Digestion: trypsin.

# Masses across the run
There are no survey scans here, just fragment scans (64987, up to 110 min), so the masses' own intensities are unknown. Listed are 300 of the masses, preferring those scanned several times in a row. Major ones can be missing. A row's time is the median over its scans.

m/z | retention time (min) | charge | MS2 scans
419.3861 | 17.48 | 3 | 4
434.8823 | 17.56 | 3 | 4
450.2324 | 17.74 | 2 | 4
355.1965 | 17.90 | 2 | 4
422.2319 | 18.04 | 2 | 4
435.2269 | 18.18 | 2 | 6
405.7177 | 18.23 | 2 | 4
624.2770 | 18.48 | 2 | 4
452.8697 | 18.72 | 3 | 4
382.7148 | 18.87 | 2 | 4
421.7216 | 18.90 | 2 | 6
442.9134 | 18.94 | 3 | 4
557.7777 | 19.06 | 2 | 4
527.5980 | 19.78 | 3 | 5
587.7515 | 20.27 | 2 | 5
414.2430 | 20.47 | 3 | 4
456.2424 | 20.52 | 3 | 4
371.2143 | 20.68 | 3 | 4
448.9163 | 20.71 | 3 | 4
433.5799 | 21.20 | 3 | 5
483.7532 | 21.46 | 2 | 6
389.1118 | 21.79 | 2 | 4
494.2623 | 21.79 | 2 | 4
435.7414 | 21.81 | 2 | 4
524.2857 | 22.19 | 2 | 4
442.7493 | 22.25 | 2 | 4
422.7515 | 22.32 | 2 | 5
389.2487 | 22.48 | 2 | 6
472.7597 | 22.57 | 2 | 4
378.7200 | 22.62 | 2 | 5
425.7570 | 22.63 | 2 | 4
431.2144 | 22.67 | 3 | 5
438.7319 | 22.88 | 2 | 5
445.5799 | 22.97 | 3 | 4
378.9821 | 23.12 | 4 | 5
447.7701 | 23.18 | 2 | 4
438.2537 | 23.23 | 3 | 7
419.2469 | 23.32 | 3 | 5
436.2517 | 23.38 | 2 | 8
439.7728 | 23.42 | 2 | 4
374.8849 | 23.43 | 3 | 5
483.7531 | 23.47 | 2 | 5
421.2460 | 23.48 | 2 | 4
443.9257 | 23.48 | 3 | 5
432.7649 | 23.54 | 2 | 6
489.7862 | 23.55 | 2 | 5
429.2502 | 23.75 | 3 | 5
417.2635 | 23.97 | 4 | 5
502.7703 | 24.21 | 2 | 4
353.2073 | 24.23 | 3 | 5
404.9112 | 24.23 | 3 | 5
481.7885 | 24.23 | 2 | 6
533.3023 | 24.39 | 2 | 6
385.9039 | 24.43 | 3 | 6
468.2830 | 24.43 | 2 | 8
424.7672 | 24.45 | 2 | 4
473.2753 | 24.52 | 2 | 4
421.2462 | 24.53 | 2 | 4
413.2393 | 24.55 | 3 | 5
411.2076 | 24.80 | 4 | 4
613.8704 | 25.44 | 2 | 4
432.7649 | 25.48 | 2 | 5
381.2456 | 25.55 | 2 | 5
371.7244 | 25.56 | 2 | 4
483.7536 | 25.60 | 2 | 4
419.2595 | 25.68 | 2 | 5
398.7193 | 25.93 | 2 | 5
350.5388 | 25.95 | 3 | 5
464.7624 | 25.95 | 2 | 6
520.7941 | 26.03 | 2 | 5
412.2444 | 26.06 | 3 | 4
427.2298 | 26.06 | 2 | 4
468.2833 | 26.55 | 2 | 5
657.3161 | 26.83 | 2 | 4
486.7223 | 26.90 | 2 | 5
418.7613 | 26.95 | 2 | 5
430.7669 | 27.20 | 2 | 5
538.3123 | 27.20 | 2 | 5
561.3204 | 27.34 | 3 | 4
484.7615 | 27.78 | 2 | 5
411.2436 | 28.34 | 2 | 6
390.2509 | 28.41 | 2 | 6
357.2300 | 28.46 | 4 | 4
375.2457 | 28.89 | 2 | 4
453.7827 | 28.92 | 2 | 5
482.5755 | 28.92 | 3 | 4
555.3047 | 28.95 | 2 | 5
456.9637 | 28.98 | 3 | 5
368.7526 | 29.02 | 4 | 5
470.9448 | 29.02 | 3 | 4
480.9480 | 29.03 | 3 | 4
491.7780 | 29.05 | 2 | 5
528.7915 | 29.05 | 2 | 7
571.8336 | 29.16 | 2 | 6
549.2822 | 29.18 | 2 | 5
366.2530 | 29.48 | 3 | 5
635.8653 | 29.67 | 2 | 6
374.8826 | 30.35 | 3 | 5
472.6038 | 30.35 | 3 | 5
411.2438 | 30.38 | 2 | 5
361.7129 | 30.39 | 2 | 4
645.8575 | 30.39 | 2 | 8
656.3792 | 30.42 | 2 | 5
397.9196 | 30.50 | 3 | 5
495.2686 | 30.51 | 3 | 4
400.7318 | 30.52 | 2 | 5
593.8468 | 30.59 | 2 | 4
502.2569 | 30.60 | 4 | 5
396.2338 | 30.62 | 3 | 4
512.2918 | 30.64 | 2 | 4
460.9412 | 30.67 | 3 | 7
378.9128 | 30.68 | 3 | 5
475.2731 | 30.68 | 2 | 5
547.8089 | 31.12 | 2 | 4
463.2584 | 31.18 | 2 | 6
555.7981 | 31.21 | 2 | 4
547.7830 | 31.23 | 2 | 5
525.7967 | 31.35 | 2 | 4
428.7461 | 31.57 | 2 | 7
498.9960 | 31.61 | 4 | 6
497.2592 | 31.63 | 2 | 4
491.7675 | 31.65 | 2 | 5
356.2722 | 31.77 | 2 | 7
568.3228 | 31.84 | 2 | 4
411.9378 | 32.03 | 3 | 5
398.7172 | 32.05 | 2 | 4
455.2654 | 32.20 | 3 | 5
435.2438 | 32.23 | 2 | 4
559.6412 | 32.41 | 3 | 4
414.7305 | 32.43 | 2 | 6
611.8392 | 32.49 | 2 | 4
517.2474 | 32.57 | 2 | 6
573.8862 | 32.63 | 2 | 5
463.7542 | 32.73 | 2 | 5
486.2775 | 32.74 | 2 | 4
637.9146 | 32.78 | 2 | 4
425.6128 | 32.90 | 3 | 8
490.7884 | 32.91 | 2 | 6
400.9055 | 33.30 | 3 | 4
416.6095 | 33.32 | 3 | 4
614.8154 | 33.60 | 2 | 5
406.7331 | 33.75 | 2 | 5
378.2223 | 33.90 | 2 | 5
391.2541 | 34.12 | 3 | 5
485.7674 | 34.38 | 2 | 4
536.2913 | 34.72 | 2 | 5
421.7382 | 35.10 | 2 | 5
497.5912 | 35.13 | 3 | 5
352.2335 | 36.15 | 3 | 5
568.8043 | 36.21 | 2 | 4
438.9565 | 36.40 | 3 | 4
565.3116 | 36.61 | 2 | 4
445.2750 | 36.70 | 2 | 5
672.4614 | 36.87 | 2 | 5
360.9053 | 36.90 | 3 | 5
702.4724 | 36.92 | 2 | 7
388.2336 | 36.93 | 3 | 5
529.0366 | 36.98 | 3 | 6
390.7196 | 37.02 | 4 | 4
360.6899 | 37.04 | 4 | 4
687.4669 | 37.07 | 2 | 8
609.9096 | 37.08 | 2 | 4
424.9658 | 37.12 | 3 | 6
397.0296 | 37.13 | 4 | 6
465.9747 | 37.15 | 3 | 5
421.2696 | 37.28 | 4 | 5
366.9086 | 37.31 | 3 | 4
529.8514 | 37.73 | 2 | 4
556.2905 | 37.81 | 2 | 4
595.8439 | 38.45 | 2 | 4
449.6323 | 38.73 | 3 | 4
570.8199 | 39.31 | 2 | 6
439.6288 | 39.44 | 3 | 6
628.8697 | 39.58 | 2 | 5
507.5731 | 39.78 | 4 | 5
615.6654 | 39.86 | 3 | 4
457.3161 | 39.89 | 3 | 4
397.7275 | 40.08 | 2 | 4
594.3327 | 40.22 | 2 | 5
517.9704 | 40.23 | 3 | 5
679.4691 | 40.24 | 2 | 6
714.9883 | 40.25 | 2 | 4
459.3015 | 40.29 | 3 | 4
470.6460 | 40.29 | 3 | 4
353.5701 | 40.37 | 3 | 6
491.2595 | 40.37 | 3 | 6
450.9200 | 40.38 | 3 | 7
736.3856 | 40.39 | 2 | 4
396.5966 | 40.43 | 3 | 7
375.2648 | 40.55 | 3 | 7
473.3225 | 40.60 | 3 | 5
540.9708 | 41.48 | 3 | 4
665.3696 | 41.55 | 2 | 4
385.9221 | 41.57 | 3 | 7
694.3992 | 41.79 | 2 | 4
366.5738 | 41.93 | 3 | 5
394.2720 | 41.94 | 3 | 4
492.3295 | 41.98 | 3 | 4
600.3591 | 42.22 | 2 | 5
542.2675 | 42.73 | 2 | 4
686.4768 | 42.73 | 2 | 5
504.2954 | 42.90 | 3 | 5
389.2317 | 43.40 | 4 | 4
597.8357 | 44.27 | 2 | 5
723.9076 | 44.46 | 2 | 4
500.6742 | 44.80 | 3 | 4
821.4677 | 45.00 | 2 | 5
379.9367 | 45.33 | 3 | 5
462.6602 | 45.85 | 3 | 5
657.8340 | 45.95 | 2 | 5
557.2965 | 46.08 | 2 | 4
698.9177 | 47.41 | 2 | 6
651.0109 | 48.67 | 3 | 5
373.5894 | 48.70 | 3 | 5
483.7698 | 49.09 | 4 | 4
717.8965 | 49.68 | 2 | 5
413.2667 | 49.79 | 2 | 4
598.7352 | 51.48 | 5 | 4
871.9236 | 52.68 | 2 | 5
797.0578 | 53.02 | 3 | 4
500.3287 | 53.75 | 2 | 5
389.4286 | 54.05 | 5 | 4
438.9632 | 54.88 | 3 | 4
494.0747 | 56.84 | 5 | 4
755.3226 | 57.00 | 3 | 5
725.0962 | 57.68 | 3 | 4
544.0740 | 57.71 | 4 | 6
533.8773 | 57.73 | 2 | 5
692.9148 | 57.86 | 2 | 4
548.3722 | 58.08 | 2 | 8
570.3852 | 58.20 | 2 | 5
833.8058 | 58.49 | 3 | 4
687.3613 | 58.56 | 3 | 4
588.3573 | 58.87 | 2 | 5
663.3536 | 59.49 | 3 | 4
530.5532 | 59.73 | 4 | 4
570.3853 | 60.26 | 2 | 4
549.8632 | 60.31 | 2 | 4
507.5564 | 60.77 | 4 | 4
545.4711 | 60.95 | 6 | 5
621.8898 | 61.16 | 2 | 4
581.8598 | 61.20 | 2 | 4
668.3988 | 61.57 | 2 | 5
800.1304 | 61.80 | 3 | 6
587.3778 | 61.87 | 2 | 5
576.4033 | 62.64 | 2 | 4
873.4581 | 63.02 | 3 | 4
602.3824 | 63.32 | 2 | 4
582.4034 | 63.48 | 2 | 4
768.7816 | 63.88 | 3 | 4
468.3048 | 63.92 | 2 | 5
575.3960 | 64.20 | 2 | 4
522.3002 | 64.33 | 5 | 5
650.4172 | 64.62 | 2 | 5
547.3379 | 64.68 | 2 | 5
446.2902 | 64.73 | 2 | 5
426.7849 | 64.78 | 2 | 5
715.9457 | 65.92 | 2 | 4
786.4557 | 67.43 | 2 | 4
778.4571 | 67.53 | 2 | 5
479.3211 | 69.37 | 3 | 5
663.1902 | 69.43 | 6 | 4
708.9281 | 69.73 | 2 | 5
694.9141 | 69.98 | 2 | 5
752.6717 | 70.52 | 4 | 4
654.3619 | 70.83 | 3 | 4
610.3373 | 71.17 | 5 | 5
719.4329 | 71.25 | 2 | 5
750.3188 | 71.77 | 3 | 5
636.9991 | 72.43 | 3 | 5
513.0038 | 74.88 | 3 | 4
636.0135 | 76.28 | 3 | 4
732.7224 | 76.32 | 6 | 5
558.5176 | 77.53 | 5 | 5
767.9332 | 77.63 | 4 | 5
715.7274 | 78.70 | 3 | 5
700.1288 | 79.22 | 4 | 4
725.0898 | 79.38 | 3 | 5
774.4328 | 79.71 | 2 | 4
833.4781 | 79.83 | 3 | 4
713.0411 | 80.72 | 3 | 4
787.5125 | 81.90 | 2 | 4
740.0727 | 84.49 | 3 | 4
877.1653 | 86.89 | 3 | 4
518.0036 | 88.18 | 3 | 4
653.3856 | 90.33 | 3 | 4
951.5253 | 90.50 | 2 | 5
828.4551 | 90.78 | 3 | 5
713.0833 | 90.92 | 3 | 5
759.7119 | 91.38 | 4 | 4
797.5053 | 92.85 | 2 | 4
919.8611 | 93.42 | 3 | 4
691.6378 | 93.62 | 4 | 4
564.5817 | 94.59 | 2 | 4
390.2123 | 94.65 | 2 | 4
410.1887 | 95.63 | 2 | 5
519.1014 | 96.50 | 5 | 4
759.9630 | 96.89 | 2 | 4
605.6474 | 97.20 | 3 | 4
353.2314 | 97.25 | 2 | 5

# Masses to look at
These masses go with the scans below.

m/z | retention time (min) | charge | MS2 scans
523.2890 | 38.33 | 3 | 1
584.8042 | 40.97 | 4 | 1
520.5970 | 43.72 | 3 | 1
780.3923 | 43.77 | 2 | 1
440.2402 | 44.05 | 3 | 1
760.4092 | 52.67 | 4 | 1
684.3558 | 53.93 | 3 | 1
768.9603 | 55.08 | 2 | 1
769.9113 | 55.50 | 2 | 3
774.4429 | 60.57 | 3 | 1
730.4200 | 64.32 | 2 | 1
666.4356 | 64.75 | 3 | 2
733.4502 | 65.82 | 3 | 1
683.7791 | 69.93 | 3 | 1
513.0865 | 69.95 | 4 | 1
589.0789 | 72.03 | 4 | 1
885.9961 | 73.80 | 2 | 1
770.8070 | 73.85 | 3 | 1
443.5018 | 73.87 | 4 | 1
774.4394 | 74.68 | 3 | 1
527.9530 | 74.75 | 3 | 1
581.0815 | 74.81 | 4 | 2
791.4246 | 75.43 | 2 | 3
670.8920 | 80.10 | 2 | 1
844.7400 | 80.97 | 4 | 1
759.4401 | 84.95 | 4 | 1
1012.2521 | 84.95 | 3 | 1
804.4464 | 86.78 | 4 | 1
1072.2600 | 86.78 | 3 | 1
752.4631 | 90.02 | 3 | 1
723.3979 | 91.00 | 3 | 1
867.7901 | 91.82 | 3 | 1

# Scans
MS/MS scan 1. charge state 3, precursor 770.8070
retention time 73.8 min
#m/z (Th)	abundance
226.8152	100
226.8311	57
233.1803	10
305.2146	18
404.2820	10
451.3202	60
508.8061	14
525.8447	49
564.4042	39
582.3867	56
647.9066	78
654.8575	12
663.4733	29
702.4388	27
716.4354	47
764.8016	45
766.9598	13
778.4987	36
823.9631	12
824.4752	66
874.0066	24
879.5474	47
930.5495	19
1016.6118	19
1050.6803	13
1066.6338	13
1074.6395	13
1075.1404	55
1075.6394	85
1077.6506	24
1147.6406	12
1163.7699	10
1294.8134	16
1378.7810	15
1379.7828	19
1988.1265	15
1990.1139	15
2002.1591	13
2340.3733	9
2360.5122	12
Identified fragments: {"305.2146": "whole tag", "451.3202": "y1", "508.8061": "y6++", "525.8447": "b4++", "564.4042": "y2", "582.3867": "b5++", "647.9066": "b6++", "663.4733": "y3", "716.4354": "b7++", "764.8016": "parent-H2O+++", "766.9598": "b8++", "778.4987": "y4", "824.4752": "b9++", "874.0066": "b10++", "879.5474": "y5", "930.5495": "b11++", "1016.6118": "y6", "1050.6803": "b4", "1147.6406": "y7", "1163.7699": "b5", "1294.8134": "b6"}
Peptide matches:
#1 (tmtpro)-K(tmtpro)IAEIMHTDVLK(tmtpro) (prob. 99%)

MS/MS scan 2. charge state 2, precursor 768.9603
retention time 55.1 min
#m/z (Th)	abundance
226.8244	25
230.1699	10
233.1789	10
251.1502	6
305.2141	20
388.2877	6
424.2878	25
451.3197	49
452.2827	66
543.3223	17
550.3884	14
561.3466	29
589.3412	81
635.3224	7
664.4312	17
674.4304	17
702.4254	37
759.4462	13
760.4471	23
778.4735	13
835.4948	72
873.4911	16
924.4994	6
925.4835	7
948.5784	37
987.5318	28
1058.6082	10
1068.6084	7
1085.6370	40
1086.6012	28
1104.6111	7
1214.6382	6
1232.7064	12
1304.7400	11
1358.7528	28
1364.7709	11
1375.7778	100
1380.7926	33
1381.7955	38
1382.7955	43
Identified fragments: {"251.1502": "internal-HL", "305.2141": "whole tag", "424.2878": "a1", "451.3197": "y1", "452.2827": "b1", "543.3223": "y7++", "550.3884": "y2", "561.3466": "a2", "589.3412": "b2", "664.4312": "y3", "674.4304": "a3", "702.4254": "b3", "759.4462": "b4", "760.4471": "parent-NH3++", "778.4735": "y4", "835.4948": "y5", "873.4911": "b5", "948.5784": "y6", "987.5318": "b6", "1058.6082": "a7", "1085.6370": "y7", "1086.6012": "b7"}
Peptide matches:
#1 (tmtpro)-FHLGNNVK(tmtpro) (prob. 99%)

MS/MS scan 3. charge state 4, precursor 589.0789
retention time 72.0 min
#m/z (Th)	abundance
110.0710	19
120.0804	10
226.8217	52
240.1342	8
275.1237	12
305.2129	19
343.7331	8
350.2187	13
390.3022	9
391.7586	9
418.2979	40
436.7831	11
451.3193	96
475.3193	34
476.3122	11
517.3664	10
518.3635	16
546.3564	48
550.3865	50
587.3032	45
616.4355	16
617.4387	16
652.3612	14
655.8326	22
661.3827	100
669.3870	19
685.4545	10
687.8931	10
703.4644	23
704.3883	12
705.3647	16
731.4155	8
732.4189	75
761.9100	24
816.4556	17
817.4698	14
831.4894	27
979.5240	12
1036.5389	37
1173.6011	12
Identified fragments: {"110.0710": "immonium H", "120.0804": "immonium F", "275.1237": "internal-HH", "305.2129": "whole tag", "350.2187": "internal-IVH", "390.3022": "a1", "418.2979": "b1", "451.3193": "y1", "475.3193": "b2", "518.3635": "a3", "546.3564": "b3", "587.3032": "y6++", "652.3612": "y2-NH3", "655.8326": "y7++", "661.3827": "b4", "669.3870": "y2", "687.8931": "b11++", "705.3647": "y8++", "732.4189": "b5", "761.9100": "y9++", "816.4556": "y3", "831.4894": "b6", "979.5240": "y4", "1036.5389": "y5", "1173.6011": "y6"}
Peptide matches:
#1 (tmtpro)-LGADAVIVHHGYFW(diox)K(tmtpro) (prob. 90%)

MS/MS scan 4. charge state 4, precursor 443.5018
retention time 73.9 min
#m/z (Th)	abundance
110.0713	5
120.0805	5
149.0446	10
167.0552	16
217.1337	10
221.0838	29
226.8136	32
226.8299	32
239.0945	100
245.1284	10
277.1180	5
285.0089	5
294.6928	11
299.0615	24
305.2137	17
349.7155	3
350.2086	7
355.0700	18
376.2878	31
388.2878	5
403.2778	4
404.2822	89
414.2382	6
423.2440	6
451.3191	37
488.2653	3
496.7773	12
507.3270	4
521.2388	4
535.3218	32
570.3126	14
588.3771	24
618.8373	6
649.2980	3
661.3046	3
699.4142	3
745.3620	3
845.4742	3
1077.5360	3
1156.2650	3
Identified fragments: {"110.0713": "immonium H", "120.0805": "immonium F", "217.1337": "internal-PF-CO", "245.1284": "internal-PF", "277.1180": "internal-FE", "294.6928": "y2++", "305.2137": "whole tag", "350.2086": "y3-NH3++", "376.2878": "a1", "404.2822": "b1", "414.2382": "y4-H2O++", "423.2440": "y4++", "451.3191": "y1", "488.2653": "y5-NH3++", "496.7773": "y5++", "507.3270": "a2", "521.2388": "internal-PFFE", "535.3218": "b2", "570.3126": "y6++", "588.3771": "y2", "618.8373": "y7++", "649.2980": "internal-PFFEQ", "699.4142": "y3-NH3", "845.4742": "y4"}
Peptide matches:
#1 (tmtpro)-VMPFFEQHK(tmtpro) (prob. 99%)

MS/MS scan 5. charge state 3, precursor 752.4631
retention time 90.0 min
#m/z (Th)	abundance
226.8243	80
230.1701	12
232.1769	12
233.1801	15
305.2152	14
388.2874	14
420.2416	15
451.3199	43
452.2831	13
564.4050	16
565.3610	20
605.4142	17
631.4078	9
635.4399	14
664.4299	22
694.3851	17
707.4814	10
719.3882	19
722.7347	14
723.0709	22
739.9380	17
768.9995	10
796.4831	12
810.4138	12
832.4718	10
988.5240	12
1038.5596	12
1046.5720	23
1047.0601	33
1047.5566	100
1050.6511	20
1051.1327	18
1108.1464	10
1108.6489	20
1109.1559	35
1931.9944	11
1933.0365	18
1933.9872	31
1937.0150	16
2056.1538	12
Identified fragments: {"305.2152": "whole tag", "420.2416": "b1", "451.3199": "y1", "565.3610": "y2", "605.4142": "y5++", "664.4299": "y3", "719.3882": "b4", "739.9380": "b8++", "768.9995": "y8++", "796.4831": "b9++", "832.4718": "b5", "1046.5720": "b7"}
Peptide matches:
#1 (tmtpro)-DLADLVDK(tmtpro)IVNK(tmtpro) (prob. 99%)

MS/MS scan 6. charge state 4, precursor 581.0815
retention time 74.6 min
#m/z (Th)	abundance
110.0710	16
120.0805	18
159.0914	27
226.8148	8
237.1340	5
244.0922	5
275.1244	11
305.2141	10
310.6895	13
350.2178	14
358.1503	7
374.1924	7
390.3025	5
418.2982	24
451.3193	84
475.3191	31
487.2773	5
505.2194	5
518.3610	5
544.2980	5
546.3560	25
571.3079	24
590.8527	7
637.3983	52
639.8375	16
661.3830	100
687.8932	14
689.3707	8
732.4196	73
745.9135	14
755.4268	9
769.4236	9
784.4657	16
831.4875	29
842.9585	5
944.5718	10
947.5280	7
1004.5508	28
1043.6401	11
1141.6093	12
Relative to scan 3, the neutral mass is about 31.99 Da lighter. The peaks in common include that scan's b1, b2, b3, b4, b5, b6, b11++ and y1. Shifted by that mass: scan 3's y2 to 637.3983, y3 to 784.4657, y4 to 947.5280, y5 to 1004.5508, y6 to 1141.6093.
Identified fragments: {"110.0710": "immonium H", "120.0805": "immonium F", "159.0914": "immonium W", "237.1340": "internal-VH", "244.0922": "internal-GAD", "275.1244": "internal-HH", "305.2141": "whole tag", "310.6895": "y2-NH3++", "350.2178": "internal-IVH", "358.1503": "internal-HGY", "374.1924": "internal-VHH", "390.3025": "a1", "418.2982": "b1", "451.3193": "y1", "475.3191": "b2", "487.2773": "internal-IVHH", "505.2194": "internal-HGYF", "518.3610": "a3", "546.3560": "b3", "571.3079": "y6++", "590.8527": "b9++", "637.3983": "y2", "639.8375": "y7++", "661.3830": "b4", "687.8932": "b11++", "689.3707": "y8++", "732.4196": "b5", "745.9135": "y9++", "769.4236": "b12++", "784.4657": "y3", "831.4875": "b6", "842.9585": "b13++", "944.5718": "b7", "947.5280": "y4", "1004.5508": "y5", "1043.6401": "b8", "1141.6093": "y6"}
Peptide matches:
#1 (tmtpro)-LGADAVIVHHGYFWK(tmtpro) (prob. 99%)

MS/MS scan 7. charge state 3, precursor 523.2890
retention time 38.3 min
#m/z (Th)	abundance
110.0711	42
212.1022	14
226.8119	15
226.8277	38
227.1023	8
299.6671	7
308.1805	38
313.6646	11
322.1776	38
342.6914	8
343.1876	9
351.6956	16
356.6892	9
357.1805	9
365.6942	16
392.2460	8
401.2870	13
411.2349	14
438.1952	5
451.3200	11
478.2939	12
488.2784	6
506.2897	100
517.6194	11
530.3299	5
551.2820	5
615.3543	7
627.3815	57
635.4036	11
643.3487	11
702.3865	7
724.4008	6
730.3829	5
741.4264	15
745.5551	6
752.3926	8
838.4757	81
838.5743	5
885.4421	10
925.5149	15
Identified fragments: {"110.0711": "immonium H", "212.1022": "internal-PN", "227.1023": "internal-PE", "313.6646": "b3-NH3++", "322.1776": "b3++", "356.6892": "b4-H2O++", "357.1805": "b4-NH3++", "365.6942": "b4++", "392.2460": "b1", "401.2870": "y3", "438.1952": "internal-PNPE", "478.2939": "a2", "488.2784": "b2-H2O", "506.2897": "b2", "530.3299": "y4", "551.2820": "internal-PNPEI", "615.3543": "a3", "627.3815": "y5", "643.3487": "b3", "702.3865": "a4", "724.4008": "y6-NH3", "730.3829": "b4", "741.4264": "y6", "838.4757": "y7", "925.5149": "y8"}
Peptide matches:
#1 (tmtpro)-SNHSPNPEIIR (prob. 99%)

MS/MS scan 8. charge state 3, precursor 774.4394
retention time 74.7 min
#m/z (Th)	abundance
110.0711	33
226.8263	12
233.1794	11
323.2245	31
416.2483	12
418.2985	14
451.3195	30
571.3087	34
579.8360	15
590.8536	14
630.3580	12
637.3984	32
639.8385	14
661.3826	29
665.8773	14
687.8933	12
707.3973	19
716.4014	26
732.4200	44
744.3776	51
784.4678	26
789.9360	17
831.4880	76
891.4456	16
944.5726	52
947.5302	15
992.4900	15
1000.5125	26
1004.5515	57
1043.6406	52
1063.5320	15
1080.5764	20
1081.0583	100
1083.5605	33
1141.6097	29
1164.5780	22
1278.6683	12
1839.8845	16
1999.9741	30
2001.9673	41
The same neutral mass as scan 6, at another charge and at about the same time. The peaks in common include scan 6's y1, y2, y3, y4, y5, y6, y6++ and y7++.
Identified fragments: {"110.0711": "immonium H", "418.2985": "b1", "451.3195": "y1", "571.3087": "y6++", "590.8536": "b9++", "637.3984": "y2", "639.8385": "y7++", "661.3826": "b4", "687.8933": "b11++", "732.4200": "b5", "784.4678": "y3", "831.4880": "b6", "944.5726": "b7", "947.5302": "y4", "1004.5515": "y5", "1043.6406": "b8", "1141.6097": "y6", "1278.6683": "y7"}
Peptide matches:
#1 (tmtpro)-LGADAVIVHHGYFWK(tmtpro) (prob. 99%)

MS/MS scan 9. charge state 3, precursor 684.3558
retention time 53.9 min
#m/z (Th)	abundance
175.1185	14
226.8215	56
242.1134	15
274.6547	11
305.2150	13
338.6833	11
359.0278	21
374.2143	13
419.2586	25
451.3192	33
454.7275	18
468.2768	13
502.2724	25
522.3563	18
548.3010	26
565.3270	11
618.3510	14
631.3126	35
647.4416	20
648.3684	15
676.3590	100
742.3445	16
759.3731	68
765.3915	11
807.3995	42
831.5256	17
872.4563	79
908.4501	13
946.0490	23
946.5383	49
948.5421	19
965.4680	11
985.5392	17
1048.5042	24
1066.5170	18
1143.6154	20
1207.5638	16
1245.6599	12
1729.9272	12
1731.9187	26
Identified fragments: {"175.1185": "y1", "305.2150": "whole tag", "374.2143": "y3", "419.2586": "b1", "502.2724": "y4", "548.3010": "b2", "631.3126": "y5", "648.3684": "a3", "676.3590": "b3", "742.3445": "y6-NH3", "759.3731": "y6", "807.3995": "b4", "872.4563": "y7", "908.4501": "b5", "965.4680": "b6", "985.5392": "y8", "1048.5042": "b7-H2O", "1066.5170": "b7", "1143.6154": "y10"}
Peptide matches:
#1 (tmtpro)-NEQMTGTILQEQQAR (prob. 99%)

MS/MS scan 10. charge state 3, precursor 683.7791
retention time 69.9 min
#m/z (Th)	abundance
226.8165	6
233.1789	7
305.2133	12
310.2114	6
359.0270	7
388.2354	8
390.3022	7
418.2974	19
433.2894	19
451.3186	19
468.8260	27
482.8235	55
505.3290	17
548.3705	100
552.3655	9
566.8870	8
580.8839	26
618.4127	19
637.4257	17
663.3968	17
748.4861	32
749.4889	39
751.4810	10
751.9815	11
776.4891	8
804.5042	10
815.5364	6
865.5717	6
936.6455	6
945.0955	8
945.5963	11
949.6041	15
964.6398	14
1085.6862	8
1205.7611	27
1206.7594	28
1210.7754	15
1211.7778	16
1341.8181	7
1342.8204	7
Identified fragments: {"305.2133": "whole tag", "310.2114": "internal-PVL", "433.2894": "b3++", "451.3186": "y1", "482.8235": "b4++", "548.3705": "y2", "580.8839": "b6++", "637.4257": "b7++", "663.3968": "y3", "751.4810": "b9++", "751.9815": "b9++ isotope", "865.5717": "b3", "936.6455": "a4", "964.6398": "b4", "1085.6862": "y7"}
Peptide matches:
#1 (tmtpro)-K(tmtpro)AGVPVLIDPK(tmtpro) (prob. 99%)

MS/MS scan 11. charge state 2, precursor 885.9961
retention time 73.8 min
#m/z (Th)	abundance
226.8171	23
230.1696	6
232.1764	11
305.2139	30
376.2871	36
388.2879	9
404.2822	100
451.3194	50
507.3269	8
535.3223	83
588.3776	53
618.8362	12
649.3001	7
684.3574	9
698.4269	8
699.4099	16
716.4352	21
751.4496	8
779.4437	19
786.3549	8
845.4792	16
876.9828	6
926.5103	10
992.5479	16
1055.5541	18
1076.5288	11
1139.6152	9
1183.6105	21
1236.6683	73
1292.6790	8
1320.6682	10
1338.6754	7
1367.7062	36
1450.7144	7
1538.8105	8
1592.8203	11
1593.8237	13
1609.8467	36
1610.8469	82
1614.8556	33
The same neutral mass as scan 4, at another charge and at about the same time. Shared peaks include that scan's b1, b2, y1, y2, y4 and y7++.
Identified fragments: {"305.2139": "whole tag", "376.2871": "a1", "404.2822": "b1", "451.3194": "y1", "507.3269": "a2", "535.3223": "b2", "588.3776": "y2", "618.8362": "y7++", "649.3001": "internal-PFFEQ", "684.3574": "y8++", "698.4269": "y3-H2O", "699.4099": "y3-NH3", "716.4352": "y3", "751.4496": "a4", "779.4437": "b4", "786.3549": "internal-PFFEQH", "845.4792": "y4", "876.9828": "parent-H2O++", "926.5103": "b5", "992.5479": "y5", "1055.5541": "b6", "1139.6152": "y6", "1183.6105": "b7", "1236.6683": "y7", "1292.6790": "a8", "1320.6682": "b8", "1367.7062": "y8"}
Peptide matches:
#1 (tmtpro)-VMPFFEQHK(tmtpro) (prob. 99%)

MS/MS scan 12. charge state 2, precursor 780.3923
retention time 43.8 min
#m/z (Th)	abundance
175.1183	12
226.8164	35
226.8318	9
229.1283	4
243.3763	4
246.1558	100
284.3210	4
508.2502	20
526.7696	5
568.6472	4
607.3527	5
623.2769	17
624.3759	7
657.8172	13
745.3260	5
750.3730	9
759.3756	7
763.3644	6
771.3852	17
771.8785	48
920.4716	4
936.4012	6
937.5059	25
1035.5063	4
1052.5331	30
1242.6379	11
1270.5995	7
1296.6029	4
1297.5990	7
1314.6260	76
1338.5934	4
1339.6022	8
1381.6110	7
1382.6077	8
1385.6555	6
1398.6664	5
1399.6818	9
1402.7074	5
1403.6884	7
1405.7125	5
Identified fragments: {"175.1183": "y1", "229.1283": "y2-NH3", "246.1558": "y2", "508.2502": "y4", "526.7696": "b6++", "607.3527": "b2-NH3", "623.2769": "y5", "624.3759": "b2", "657.8172": "b8++", "771.3852": "parent-H2O++", "771.8785": "parent-NH3++", "920.4716": "b5-NH3", "936.4012": "y8", "937.5059": "b5", "1035.5063": "b6-NH3", "1052.5331": "b6", "1297.5990": "b8-NH3", "1314.6260": "b8", "1385.6555": "b9"}
Peptide matches:
#1 (tmtpro)-YRPTDDFDAR (prob. 99%)

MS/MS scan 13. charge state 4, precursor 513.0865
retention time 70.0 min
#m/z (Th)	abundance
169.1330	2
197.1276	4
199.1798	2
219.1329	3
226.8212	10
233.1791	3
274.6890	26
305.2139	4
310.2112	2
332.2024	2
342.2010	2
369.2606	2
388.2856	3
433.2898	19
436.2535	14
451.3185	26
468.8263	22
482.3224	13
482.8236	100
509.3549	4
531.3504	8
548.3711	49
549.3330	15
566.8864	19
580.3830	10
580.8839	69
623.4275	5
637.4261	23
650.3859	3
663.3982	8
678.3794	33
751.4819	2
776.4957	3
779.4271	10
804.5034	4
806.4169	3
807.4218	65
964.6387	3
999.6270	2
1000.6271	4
The same neutral mass as scan 10, in a different charge state and at about the same time. Recurring here: that scan's b4, b4++, b6++, b7++, b9++, y1, y2 and y3.
Identified fragments: {"169.1330": "internal-VP-CO", "197.1276": "internal-VP", "274.6890": "y2++", "305.2139": "whole tag", "310.2112": "internal-PVL", "332.2024": "y3++", "342.2010": "internal-LID", "369.2606": "b1++", "433.2898": "b3++", "451.3185": "y1", "482.8236": "b4++", "531.3504": "b5++", "548.3711": "y2", "580.8839": "b6++", "637.4261": "b7++", "663.3982": "y3", "751.4819": "b9++", "964.6387": "b4"}
Peptide matches:
#1 (tmtpro)-K(tmtpro)AGVPVLIDPK(tmtpro) (prob. 99%)

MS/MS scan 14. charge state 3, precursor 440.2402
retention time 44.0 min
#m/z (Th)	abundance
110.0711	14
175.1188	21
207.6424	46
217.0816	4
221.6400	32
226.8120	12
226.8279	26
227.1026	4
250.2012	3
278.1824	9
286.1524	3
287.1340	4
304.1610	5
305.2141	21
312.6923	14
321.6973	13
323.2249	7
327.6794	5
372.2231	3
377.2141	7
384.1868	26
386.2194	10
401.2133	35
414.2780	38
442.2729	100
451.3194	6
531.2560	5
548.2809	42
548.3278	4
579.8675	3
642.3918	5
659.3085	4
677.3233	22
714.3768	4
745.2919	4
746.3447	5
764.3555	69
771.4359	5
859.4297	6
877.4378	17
Identified fragments: {"110.0711": "immonium H", "175.1188": "y1", "217.0816": "internal-SE", "221.6400": "b1++", "227.1026": "internal-PE", "278.1824": "b2++", "286.1524": "y2-H2O", "287.1340": "y2-NH3", "304.1610": "y2", "305.2141": "whole tag", "312.6923": "b3-H2O++", "321.6973": "b3++", "377.2141": "b4-H2O++", "384.1868": "y3-NH3", "386.2194": "b4++", "401.2133": "y3", "414.2780": "a1", "442.2729": "b1", "531.2560": "y4-NH3", "548.2809": "y4", "642.3918": "b3", "659.3085": "y5-H2O", "677.3233": "y5", "746.3447": "y6-H2O", "764.3555": "y6", "771.4359": "b4", "859.4297": "y7-H2O", "877.4378": "y7"}
Peptide matches:
#1 (tmtpro)-HLSEFPER (prob. 99%)

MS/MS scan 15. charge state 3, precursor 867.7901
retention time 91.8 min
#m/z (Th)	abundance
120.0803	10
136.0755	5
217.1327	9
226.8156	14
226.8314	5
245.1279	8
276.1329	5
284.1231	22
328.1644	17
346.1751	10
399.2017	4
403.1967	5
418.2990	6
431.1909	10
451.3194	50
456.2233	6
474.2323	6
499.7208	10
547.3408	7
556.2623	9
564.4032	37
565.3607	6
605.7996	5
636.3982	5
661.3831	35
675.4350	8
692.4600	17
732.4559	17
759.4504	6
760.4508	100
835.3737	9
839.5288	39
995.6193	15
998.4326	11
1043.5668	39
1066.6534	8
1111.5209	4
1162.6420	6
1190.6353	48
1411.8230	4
Identified fragments: {"136.0755": "immonium Y", "451.3194": "y1", "565.3607": "y2", "636.3982": "y3", "835.3737": "b5", "998.4326": "b6", "1111.5209": "b7"}
Peptide matches:
#1 (tmtpro)-DEDGNYLVDVILDEAANK(tmtpro) (prob. 90%)
Probably mixed in: (tmtpro)-LENVPGEFPFTAGVFQLK(tmtpro), 3+, precursor 867.82. Ions: b2 547.3408, y2 564.4032, b3 661.3831, y3 692.4600, b4 760.4508, y4 839.5288, y6 995.6193, b7 1043.5668, y7 1066.6534, b8 1190.6353, y10 1411.8230

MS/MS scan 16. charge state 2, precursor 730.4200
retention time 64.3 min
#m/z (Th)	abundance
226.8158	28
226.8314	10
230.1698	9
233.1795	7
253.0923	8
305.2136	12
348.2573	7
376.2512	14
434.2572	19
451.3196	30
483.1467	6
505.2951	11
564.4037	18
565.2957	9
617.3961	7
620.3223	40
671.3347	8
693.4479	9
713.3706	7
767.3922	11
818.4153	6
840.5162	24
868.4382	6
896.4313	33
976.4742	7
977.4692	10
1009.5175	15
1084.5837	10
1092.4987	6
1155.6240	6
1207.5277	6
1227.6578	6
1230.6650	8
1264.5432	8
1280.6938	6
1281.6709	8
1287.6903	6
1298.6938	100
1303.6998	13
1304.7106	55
Identified fragments: {"305.2136": "whole tag", "348.2573": "a1", "376.2512": "b1", "451.3196": "y1", "505.2951": "b2", "564.4037": "y2", "620.3223": "b3", "693.4479": "y3", "767.3922": "b4", "840.5162": "y4", "868.4382": "a5", "896.4313": "b5", "1009.5175": "b6", "1084.5837": "y6"}
Peptide matches:
#1 (tmtpro)-AEDFELK(tmtpro) (prob. 99%)

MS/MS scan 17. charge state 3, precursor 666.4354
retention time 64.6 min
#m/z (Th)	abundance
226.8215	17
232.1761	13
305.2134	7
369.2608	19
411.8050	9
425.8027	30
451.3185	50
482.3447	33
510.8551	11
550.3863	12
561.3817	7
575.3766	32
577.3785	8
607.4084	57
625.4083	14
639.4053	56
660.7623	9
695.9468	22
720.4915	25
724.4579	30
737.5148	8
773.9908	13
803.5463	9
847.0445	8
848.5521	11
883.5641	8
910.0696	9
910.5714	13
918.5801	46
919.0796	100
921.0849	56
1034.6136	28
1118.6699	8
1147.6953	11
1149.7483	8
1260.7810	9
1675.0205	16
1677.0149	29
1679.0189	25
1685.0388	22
Identified fragments: {"305.2134": "whole tag", "369.2608": "b1++", "425.8027": "b2++", "451.3185": "y1", "482.3447": "b3++", "510.8551": "b4++", "550.3863": "y2", "575.3766": "b5++", "607.4084": "y3", "639.4053": "b6++", "660.7623": "parent-NH3+++", "695.9468": "b7++", "720.4915": "y4", "724.4579": "b8++", "737.5148": "b1", "773.9908": "b9++", "848.5521": "y5", "1034.6136": "y7", "1147.6953": "y8", "1149.7483": "b5", "1260.7810": "y9"}
Peptide matches:
#1 (tmtpro)-K(tmtpro)IIGEQLGVK(tmtpro) (prob. 99%)

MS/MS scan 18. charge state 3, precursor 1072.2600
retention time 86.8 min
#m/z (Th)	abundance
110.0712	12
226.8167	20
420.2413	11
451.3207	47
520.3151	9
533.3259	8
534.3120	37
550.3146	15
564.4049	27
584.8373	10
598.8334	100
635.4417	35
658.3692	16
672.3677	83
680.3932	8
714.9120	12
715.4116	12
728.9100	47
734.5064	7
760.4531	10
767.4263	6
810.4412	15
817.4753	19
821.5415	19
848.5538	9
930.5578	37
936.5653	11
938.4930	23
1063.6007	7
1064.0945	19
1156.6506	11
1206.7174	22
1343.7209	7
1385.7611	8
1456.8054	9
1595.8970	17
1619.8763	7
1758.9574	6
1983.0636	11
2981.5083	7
Identified fragments: {"110.0712": "immonium H", "451.3207": "y1", "534.3120": "b8++", "550.3146": "b3", "564.4049": "y2", "598.8334": "b9++", "635.4417": "y3", "672.3677": "b10++", "728.9100": "b11++", "734.5064": "y4", "760.4531": "b5", "810.4412": "b12++", "817.4753": "b6", "821.5415": "y5", "930.5578": "b7", "936.5653": "y6", "1156.6506": "y8", "1343.7209": "b10", "1385.7611": "y10", "1456.8054": "b11", "1595.8970": "y12", "1619.8763": "b12", "1758.9574": "y13"}
Peptide matches:
#1 (tmtpro)-SGTPIGIHEFIYPLTQGYDSVALK(tmtpro) (prob. 85%)
#2 (tmtpro)-SGTPIGIHEFLYPLTQGYDSVALK(tmtpro) (prob. 10%)
Leucine and isoleucine cannot be told apart here.
Probably mixed in: (tmtpro)-DLFSGNPNFGNLLK(tmtpro), 2+, precursor 1072.60. Ions: b2 533.3259, b3 680.3932, b4 767.4263, y5 848.5538, b6 938.4930, y8 1206.7174

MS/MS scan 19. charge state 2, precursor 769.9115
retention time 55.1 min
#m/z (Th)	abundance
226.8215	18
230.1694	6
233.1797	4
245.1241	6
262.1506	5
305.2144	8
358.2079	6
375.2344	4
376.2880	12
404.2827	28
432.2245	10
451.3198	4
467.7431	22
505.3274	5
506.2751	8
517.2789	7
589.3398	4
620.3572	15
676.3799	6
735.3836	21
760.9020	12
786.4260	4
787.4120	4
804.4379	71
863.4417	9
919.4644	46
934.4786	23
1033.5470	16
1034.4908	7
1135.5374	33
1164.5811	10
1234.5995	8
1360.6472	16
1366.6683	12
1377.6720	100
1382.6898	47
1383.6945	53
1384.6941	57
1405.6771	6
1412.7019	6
Identified fragments: {"245.1241": "y2-NH3", "262.1506": "y2", "305.2144": "whole tag", "358.2079": "y3-NH3", "375.2344": "y3", "376.2880": "a1", "404.2827": "b1", "505.3274": "b2", "506.2751": "y4", "620.3572": "b3", "676.3799": "y6", "735.3836": "b4", "760.9020": "parent-H2O++", "786.4260": "y7-H2O", "787.4120": "y7-NH3", "804.4379": "y7", "863.4417": "b5", "919.4644": "y8", "934.4786": "b6", "1033.5470": "b7", "1034.4908": "y9", "1135.5374": "y10", "1164.5811": "b8"}
Peptide matches:
#1 (tmtpro)-VTDDQAVMLSR (prob. 99%)

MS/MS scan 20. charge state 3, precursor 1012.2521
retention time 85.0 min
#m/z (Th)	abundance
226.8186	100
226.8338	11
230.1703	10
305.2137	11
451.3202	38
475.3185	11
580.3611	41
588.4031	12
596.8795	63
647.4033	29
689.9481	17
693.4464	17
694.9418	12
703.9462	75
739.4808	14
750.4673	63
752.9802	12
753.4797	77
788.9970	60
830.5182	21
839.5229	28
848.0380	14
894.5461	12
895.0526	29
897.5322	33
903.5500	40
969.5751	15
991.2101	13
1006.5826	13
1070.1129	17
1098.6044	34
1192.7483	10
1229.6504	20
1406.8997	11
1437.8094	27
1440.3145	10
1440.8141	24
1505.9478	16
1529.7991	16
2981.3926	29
Identified fragments: {"305.2137": "whole tag", "451.3202": "y1", "475.3185": "b2", "580.3611": "y2", "588.4031": "b3", "596.8795": "b6++", "647.4033": "b7++", "693.4464": "y3", "694.9418": "b8-H2O++", "703.9462": "b8++", "750.4673": "y4", "753.4797": "b9++", "788.9970": "b10++", "830.5182": "b11-H2O++", "839.5229": "b11++", "894.5461": "b12-H2O++", "897.5322": "y5", "903.5500": "b12++", "1006.5826": "parent-NH3+++", "1098.6044": "y7", "1192.7483": "b6", "1229.6504": "y8", "1505.9478": "b9", "1529.7991": "y11"}
Peptide matches:
#1 (tmtpro)-GLLK(tmtpro)GDTLVATQMSNFGLEK(tmtpro) (prob. 99%)

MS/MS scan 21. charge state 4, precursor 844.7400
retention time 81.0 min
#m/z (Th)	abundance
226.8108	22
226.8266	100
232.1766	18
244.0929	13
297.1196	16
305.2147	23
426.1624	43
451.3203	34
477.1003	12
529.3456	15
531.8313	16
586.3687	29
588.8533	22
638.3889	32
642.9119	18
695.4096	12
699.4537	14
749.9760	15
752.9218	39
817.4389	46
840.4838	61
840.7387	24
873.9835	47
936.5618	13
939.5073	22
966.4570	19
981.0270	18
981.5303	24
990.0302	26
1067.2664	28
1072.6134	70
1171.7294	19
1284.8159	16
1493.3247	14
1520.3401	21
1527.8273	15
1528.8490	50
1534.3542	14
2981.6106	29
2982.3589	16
Identified fragments: {"305.2147": "whole tag", "451.3203": "y1", "529.3456": "y4++", "531.8313": "b4++", "586.3687": "y5++", "588.8533": "b5++", "638.3889": "b6++", "642.9119": "y6++", "695.4096": "b7++", "699.4537": "y7++", "749.9760": "y8++", "752.9218": "b8++", "817.4389": "b9++", "840.4838": "parent-NH3++++", "840.7387": "parent-NH3++++ isotope", "873.9835": "b10++", "936.5618": "y11++", "939.5073": "b11++", "981.0270": "b12-H2O++", "981.5303": "b12-H2O++ isotope", "990.0302": "b12++", "1171.7294": "y5", "1284.8159": "y6"}
Peptide matches:
#1 (tmtpro)-PNNK(tmtpro)NVNDELMTLLNSSK(tmtpro)K(tmtpro) (prob. 99%)

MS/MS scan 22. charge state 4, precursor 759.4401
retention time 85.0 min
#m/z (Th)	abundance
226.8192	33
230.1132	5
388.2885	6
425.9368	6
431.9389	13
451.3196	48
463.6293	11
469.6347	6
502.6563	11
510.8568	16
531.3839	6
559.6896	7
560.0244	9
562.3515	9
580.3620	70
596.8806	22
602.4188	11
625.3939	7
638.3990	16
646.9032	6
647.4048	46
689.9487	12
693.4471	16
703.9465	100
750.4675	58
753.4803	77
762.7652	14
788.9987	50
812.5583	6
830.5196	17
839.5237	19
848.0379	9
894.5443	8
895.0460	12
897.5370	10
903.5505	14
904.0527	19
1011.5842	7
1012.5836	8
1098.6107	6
The same neutral mass as scan 20, at another charge and at about the same time. Shared peaks include scan 20's b11++, b12++, y1, y2, y3, y4, y5 and y7.
Identified fragments: {"230.1132": "internal-TQ", "451.3196": "y1", "510.8568": "b4++", "562.3515": "y2-H2O", "580.3620": "y2", "596.8806": "b6++", "638.3990": "b7-H2O++", "647.4048": "b7++", "693.4471": "y3", "703.9465": "b8++", "750.4675": "y4", "753.4803": "b9++", "788.9987": "b10++", "830.5196": "b11-H2O++", "839.5237": "b11++", "894.5443": "b12-H2O++", "895.0460": "b12-NH3++", "897.5370": "y5", "903.5505": "b12++", "904.0527": "b12++ isotope", "1011.5842": "y6", "1012.5836": "b14++", "1098.6107": "y7"}
Peptide matches:
#1 (tmtpro)-GLLK(tmtpro)GDTLVATQMSNFGLEK(tmtpro) (prob. 99%)

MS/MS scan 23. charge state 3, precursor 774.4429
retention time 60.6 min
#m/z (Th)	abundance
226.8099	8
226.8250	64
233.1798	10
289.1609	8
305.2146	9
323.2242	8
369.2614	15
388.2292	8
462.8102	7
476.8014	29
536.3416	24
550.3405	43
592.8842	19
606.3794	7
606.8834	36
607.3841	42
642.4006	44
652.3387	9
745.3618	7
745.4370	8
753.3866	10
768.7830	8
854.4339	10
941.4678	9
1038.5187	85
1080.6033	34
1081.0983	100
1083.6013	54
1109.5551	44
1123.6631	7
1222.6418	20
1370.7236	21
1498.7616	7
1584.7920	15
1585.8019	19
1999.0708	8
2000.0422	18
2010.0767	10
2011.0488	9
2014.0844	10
Identified fragments: {"289.1609": "y3", "305.2146": "whole tag", "369.2614": "b1++", "388.2292": "y4", "476.8014": "b3++", "550.3405": "b4++", "606.8834": "b5++", "607.3841": "b5++ isotope", "642.4006": "b6++", "652.3387": "y6", "753.3866": "y7", "854.4339": "y8", "941.4678": "y9", "1038.5187": "y10", "1109.5551": "y11", "1222.6418": "y12", "1584.7920": "y15", "1585.8019": "y15 isotope"}
Peptide matches:
#1 (tmtpro)-K(tmtpro)SQFLAPSTTYTVGGR (prob. 99%)

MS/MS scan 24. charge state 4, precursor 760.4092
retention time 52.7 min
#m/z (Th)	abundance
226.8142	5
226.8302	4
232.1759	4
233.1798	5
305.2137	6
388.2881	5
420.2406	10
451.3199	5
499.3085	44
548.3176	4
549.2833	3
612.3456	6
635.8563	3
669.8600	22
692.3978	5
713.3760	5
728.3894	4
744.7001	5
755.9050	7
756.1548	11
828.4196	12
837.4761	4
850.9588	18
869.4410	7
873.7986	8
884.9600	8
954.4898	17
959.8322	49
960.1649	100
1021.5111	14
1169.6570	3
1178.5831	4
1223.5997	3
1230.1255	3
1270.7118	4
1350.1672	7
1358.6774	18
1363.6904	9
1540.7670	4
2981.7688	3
Identified fragments: {"305.2137": "whole tag", "420.2406": "b1", "451.3199": "y1", "499.3085": "y5++", "548.3176": "b4++", "549.2833": "b2", "612.3456": "b5++", "635.8563": "y8++", "669.8600": "b6++", "692.3978": "y9++", "713.3760": "b7++", "755.9050": "parent-H2O++++", "756.1548": "parent-NH3++++", "828.4196": "b9++", "850.9588": "y12++", "873.7986": "y17+++", "884.9600": "b10++", "1021.5111": "b13++", "1169.6570": "y7", "1270.7118": "y8"}
Peptide matches:
#1 (tmtpro)-DEK(tmtpro)NQDSTELTGDINYRK(tmtpro) (prob. 99%)

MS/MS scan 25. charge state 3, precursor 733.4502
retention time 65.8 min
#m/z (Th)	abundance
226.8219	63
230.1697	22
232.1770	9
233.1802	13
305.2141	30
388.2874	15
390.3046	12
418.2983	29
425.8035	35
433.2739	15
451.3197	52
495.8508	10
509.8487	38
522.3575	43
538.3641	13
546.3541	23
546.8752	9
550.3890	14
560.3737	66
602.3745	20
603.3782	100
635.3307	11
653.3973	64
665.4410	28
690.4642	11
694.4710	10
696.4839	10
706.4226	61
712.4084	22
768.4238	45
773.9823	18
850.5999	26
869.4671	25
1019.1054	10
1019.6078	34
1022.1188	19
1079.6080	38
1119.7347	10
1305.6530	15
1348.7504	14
Identified fragments: {"305.2141": "whole tag", "390.3046": "a1", "418.2983": "b1", "425.8035": "b2++", "451.3197": "y1", "509.8487": "b4++", "522.3575": "y2", "560.3737": "b5++", "653.3973": "y3", "665.4410": "b7++", "768.4238": "y4", "850.5999": "b2", "869.4671": "y5", "1079.6080": "y7", "1119.7347": "b5", "1348.7504": "y10"}
Peptide matches:
#1 (tmtpro)-LK(tmtpro)PATPLTN(deam)MAK(tmtpro) (prob. 99%)

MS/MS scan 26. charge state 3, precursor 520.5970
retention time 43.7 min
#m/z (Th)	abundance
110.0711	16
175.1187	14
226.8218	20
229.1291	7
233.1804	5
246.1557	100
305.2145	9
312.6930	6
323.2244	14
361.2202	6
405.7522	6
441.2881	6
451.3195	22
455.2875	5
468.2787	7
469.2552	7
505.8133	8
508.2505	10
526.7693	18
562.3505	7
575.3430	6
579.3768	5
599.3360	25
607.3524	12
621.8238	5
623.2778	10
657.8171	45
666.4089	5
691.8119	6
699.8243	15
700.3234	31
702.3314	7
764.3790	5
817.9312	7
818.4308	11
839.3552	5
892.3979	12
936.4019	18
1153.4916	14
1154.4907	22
The same neutral mass as scan 12, in a different charge state and at about the same time. Recurring here: scan 12's b6++, b8++, y1, y2, y4, y5 and y8.
Identified fragments: {"175.1187": "y1", "229.1291": "y2-NH3", "246.1557": "y2", "305.2145": "whole tag", "312.6930": "b2++", "361.2202": "b3++", "468.2787": "b1", "469.2552": "b5++", "508.2505": "y4", "526.7693": "b6++", "607.3524": "b2-NH3", "623.2778": "y5", "657.8171": "b8++", "839.3552": "y7", "936.4019": "y8"}
Peptide matches:
#1 (tmtpro)-YRPTDDFDAR (prob. 99%)

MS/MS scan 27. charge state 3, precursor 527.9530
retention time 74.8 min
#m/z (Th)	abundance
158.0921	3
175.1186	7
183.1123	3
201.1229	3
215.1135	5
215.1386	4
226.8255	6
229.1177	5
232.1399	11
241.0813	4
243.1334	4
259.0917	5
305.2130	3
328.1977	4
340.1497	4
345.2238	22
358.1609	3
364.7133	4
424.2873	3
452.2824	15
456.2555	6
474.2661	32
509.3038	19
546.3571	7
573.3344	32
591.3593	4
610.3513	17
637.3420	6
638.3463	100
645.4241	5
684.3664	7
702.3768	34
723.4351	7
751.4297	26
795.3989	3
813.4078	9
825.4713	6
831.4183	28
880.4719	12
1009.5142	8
Identified fragments: {"158.0921": "y1-NH3", "175.1186": "y1", "201.1229": "internal-EV-CO", "215.1135": "y2-NH3", "215.1386": "internal-EI-CO", "229.1177": "internal-EV", "232.1399": "y2", "241.0813": "internal-EE-H2O", "243.1334": "internal-EI", "259.0917": "internal-EE", "305.2130": "whole tag", "328.1977": "y3-NH3", "340.1497": "internal-EEV-H2O", "345.2238": "y3", "358.1609": "internal-EEV", "424.2873": "a1", "452.2824": "b1", "456.2555": "y4-H2O", "474.2661": "y4", "509.3038": "b2", "573.3344": "y5", "610.3513": "a3", "638.3463": "b3", "684.3664": "y6-H2O", "702.3768": "y6", "723.4351": "a4", "751.4297": "b4", "813.4078": "y7-H2O", "831.4183": "y7", "880.4719": "b5", "1009.5142": "b6"}
Peptide matches:
#1 (tmtpro)-FGEIEEVELGR (prob. 99%)
Probably mixed in: (tmtpro)-AAVVLPHGVLFR, 3+, precursor 528.33. Ions: b3 546.3571, y5 591.3593, b4 645.4241, y7 825.4713

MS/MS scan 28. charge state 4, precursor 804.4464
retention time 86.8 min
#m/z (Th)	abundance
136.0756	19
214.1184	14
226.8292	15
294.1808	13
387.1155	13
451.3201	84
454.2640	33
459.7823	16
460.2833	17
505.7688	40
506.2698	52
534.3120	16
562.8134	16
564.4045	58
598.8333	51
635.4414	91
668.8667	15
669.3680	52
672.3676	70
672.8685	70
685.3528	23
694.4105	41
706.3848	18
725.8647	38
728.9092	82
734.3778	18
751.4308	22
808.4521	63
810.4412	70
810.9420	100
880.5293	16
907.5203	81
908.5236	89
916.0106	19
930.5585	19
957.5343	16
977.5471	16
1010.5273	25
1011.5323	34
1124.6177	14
The same neutral mass as scan 18, at another charge and at about the same time. The peaks in common include that scan's b8++, b9++, b10++, b11++, b12++, y1, y2 and y3.
Identified fragments: {"136.0756": "immonium Y", "451.3201": "y1", "459.7823": "y6-H2O++", "460.2833": "y6-H2O++ isotope", "534.3120": "b8++", "564.4045": "y2", "598.8333": "b9++", "635.4414": "y3", "672.3676": "b10++", "672.8685": "b10++ isotope", "728.9092": "b11++", "810.4412": "b12++", "810.9420": "b12++ isotope", "930.5585": "b7"}
Peptide matches:
#1 (tmtpro)-SGTPIGIHEFIYPLTQGYDSVALK(tmtpro) (prob. 80%)
#2 (tmtpro)-SGTPIGIHEFLYPLTQGYDSVALK(tmtpro) (prob. 10%)
Leucine and isoleucine cannot be told apart here.

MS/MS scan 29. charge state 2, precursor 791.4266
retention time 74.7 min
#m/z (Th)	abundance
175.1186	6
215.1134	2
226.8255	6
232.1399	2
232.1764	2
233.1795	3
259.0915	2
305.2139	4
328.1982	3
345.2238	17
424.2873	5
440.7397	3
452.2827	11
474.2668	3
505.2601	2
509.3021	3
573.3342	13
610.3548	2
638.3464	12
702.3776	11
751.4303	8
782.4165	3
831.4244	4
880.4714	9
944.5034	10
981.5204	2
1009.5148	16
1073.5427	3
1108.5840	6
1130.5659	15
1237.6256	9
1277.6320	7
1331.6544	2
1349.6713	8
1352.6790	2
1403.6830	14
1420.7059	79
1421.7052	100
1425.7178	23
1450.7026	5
Same neutral mass as scan 27, in a different charge state and at about the same time. The peaks in common include scan 27's b6, y1, y2, y3, y4, y5, y6 and y7.
Identified fragments: {"175.1186": "y1", "215.1134": "y2-NH3", "232.1399": "y2", "305.2139": "whole tag", "328.1982": "y3-NH3", "345.2238": "y3", "424.2873": "a1", "452.2827": "b1", "474.2668": "y4", "509.3021": "b2", "573.3342": "y5", "610.3548": "a3", "638.3464": "b3", "702.3776": "y6", "751.4303": "b4", "782.4165": "parent-H2O++", "831.4244": "y7", "880.4714": "b5", "944.5034": "y8", "981.5204": "a6", "1009.5148": "b6", "1073.5427": "y9", "1108.5840": "b7", "1130.5659": "y10", "1237.6256": "b8"}
Peptide matches:
#1 (tmtpro)-FGEIEEVELGR (prob. 99%)

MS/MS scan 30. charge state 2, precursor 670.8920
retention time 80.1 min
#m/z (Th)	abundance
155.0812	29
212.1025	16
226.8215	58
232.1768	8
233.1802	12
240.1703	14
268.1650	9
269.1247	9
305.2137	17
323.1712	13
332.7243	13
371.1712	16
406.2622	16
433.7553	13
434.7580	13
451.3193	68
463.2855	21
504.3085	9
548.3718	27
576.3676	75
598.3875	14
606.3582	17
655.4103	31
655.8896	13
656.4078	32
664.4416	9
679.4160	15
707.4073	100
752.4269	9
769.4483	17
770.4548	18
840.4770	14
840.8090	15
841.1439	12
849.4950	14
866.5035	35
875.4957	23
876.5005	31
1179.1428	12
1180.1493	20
Identified fragments: -
Peptide matches: none found
A peptide near this m/z would explain some peaks: (tmtpro)-TGLMPAPGLPNGFK(tmtpro), 3+, precursor 670.06. Ions: y1 451.3193, b2 463.2855, b3 576.3676, y2 598.3875, y3 655.4103, b4 707.4073, y4 769.4483, y5 866.5035, b6 875.4957

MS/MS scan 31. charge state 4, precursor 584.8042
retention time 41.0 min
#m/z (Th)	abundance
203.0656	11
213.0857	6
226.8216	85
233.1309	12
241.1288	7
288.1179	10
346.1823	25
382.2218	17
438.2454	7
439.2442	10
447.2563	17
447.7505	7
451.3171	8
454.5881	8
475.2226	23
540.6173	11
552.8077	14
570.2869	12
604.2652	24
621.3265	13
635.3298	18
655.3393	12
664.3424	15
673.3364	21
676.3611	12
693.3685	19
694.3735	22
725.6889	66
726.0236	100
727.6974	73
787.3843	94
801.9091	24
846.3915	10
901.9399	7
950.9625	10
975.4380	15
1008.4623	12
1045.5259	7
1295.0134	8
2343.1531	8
Identified fragments: {"346.1823": "y3", "382.2218": "b4++", "454.5881": "b9+++", "475.2226": "y4", "540.6173": "b11+++", "552.8077": "b7++", "604.2652": "y5", "621.3265": "b13+++", "664.3424": "b14+++", "673.3364": "y11++", "787.3843": "y13++", "801.9091": "b11-NH3++", "846.3915": "y7", "950.9625": "y16-NH3++", "975.4380": "y8"}
Peptide matches:
#1 (tmtpro)-NSTRPMLTREEIEENGR (prob. 99%)

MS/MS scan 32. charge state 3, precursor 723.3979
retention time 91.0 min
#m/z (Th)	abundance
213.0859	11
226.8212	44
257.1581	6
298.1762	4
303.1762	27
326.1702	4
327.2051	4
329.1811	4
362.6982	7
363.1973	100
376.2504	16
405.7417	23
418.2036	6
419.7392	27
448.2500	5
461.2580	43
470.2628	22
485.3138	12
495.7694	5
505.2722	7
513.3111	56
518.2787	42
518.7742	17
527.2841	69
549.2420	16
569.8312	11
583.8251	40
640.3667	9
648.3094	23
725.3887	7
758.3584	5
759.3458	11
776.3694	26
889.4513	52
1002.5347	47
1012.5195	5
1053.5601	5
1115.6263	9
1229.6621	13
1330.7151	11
Identified fragments: {"213.0859": "internal-PD", "257.1581": "b2++", "303.1762": "y3", "326.1702": "internal-PDI", "329.1811": "internal-ITN", "363.1973": "b4++", "376.2504": "b1", "418.2036": "y4", "419.7392": "b5++", "461.2580": "b6-H2O++", "470.2628": "b6++", "485.3138": "a2", "513.3111": "b2", "518.2787": "b7-H2O++", "518.7742": "b7-NH3++", "527.2841": "b7++", "549.2420": "y5", "583.8251": "b8++", "640.3667": "b9++", "648.3094": "y6", "725.3887": "b4", "758.3584": "y7-H2O", "759.3458": "y7-NH3", "776.3694": "y7", "889.4513": "y8", "1002.5347": "y9", "1053.5601": "b7", "1115.6263": "y10", "1229.6621": "y11", "1330.7151": "y12"}
Peptide matches:
#1 (tmtpro)-AHPDITNILLQVMDAGR (prob. 99%)

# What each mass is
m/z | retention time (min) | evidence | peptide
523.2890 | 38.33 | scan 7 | (tmtpro)-SNHSPNPEIIR
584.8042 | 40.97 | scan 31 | (tmtpro)-NSTRPMLTREEIEENGR
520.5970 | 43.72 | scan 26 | (tmtpro)-YRPTDDFDAR
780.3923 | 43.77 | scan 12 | (tmtpro)-YRPTDDFDAR
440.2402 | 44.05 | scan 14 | (tmtpro)-HLSEFPER
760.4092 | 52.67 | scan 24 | (tmtpro)-DEK(tmtpro)NQDSTELTGDINYRK(tmtpro)
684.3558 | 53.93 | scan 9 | (tmtpro)-NEQMTGTILQEQQAR
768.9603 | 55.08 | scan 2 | (tmtpro)-FHLGNNVK(tmtpro)
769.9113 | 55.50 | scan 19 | (tmtpro)-VTDDQAVMLSR
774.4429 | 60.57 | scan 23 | (tmtpro)-K(tmtpro)SQFLAPSTTYTVGGR
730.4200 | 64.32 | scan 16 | (tmtpro)-AEDFELK(tmtpro)
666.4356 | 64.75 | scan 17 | (tmtpro)-K(tmtpro)IIGEQLGVK(tmtpro)
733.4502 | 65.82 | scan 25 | (tmtpro)-LK(tmtpro)PATPLTN(deam)MAK(tmtpro)
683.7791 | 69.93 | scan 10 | (tmtpro)-K(tmtpro)AGVPVLIDPK(tmtpro)
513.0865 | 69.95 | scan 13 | (tmtpro)-K(tmtpro)AGVPVLIDPK(tmtpro)
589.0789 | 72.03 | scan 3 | (tmtpro)-LGADAVIVHHGYFW(diox)K(tmtpro)
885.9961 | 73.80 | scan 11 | (tmtpro)-VMPFFEQHK(tmtpro)
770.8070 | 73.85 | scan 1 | (tmtpro)-K(tmtpro)IAEIMHTDVLK(tmtpro)
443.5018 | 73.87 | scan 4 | (tmtpro)-VMPFFEQHK(tmtpro)
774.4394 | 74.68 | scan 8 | (tmtpro)-LGADAVIVHHGYFWK(tmtpro)
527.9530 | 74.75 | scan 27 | (tmtpro)-FGEIEEVELGR
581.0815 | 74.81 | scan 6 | (tmtpro)-LGADAVIVHHGYFWK(tmtpro)
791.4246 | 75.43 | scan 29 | (tmtpro)-FGEIEEVELGR
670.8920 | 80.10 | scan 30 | no label
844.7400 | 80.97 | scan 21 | (tmtpro)-PNNK(tmtpro)NVNDELMTLLNSSK(tmtpro)K(tmtpro)
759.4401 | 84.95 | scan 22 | (tmtpro)-GLLK(tmtpro)GDTLVATQMSNFGLEK(tmtpro)
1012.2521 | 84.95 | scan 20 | (tmtpro)-GLLK(tmtpro)GDTLVATQMSNFGLEK(tmtpro)
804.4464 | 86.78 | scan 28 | (tmtpro)-SGTPIGIHEFIYPLTQGYDSVALK(tmtpro) (I or L uncertain)
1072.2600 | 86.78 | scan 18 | (tmtpro)-SGTPIGIHEFIYPLTQGYDSVALK(tmtpro)
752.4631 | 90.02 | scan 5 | (tmtpro)-DLADLVDK(tmtpro)IVNK(tmtpro)
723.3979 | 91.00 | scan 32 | (tmtpro)-AHPDITNILLQVMDAGR
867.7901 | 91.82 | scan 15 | (tmtpro)-DEDGNYLVDVILDEAANK(tmtpro)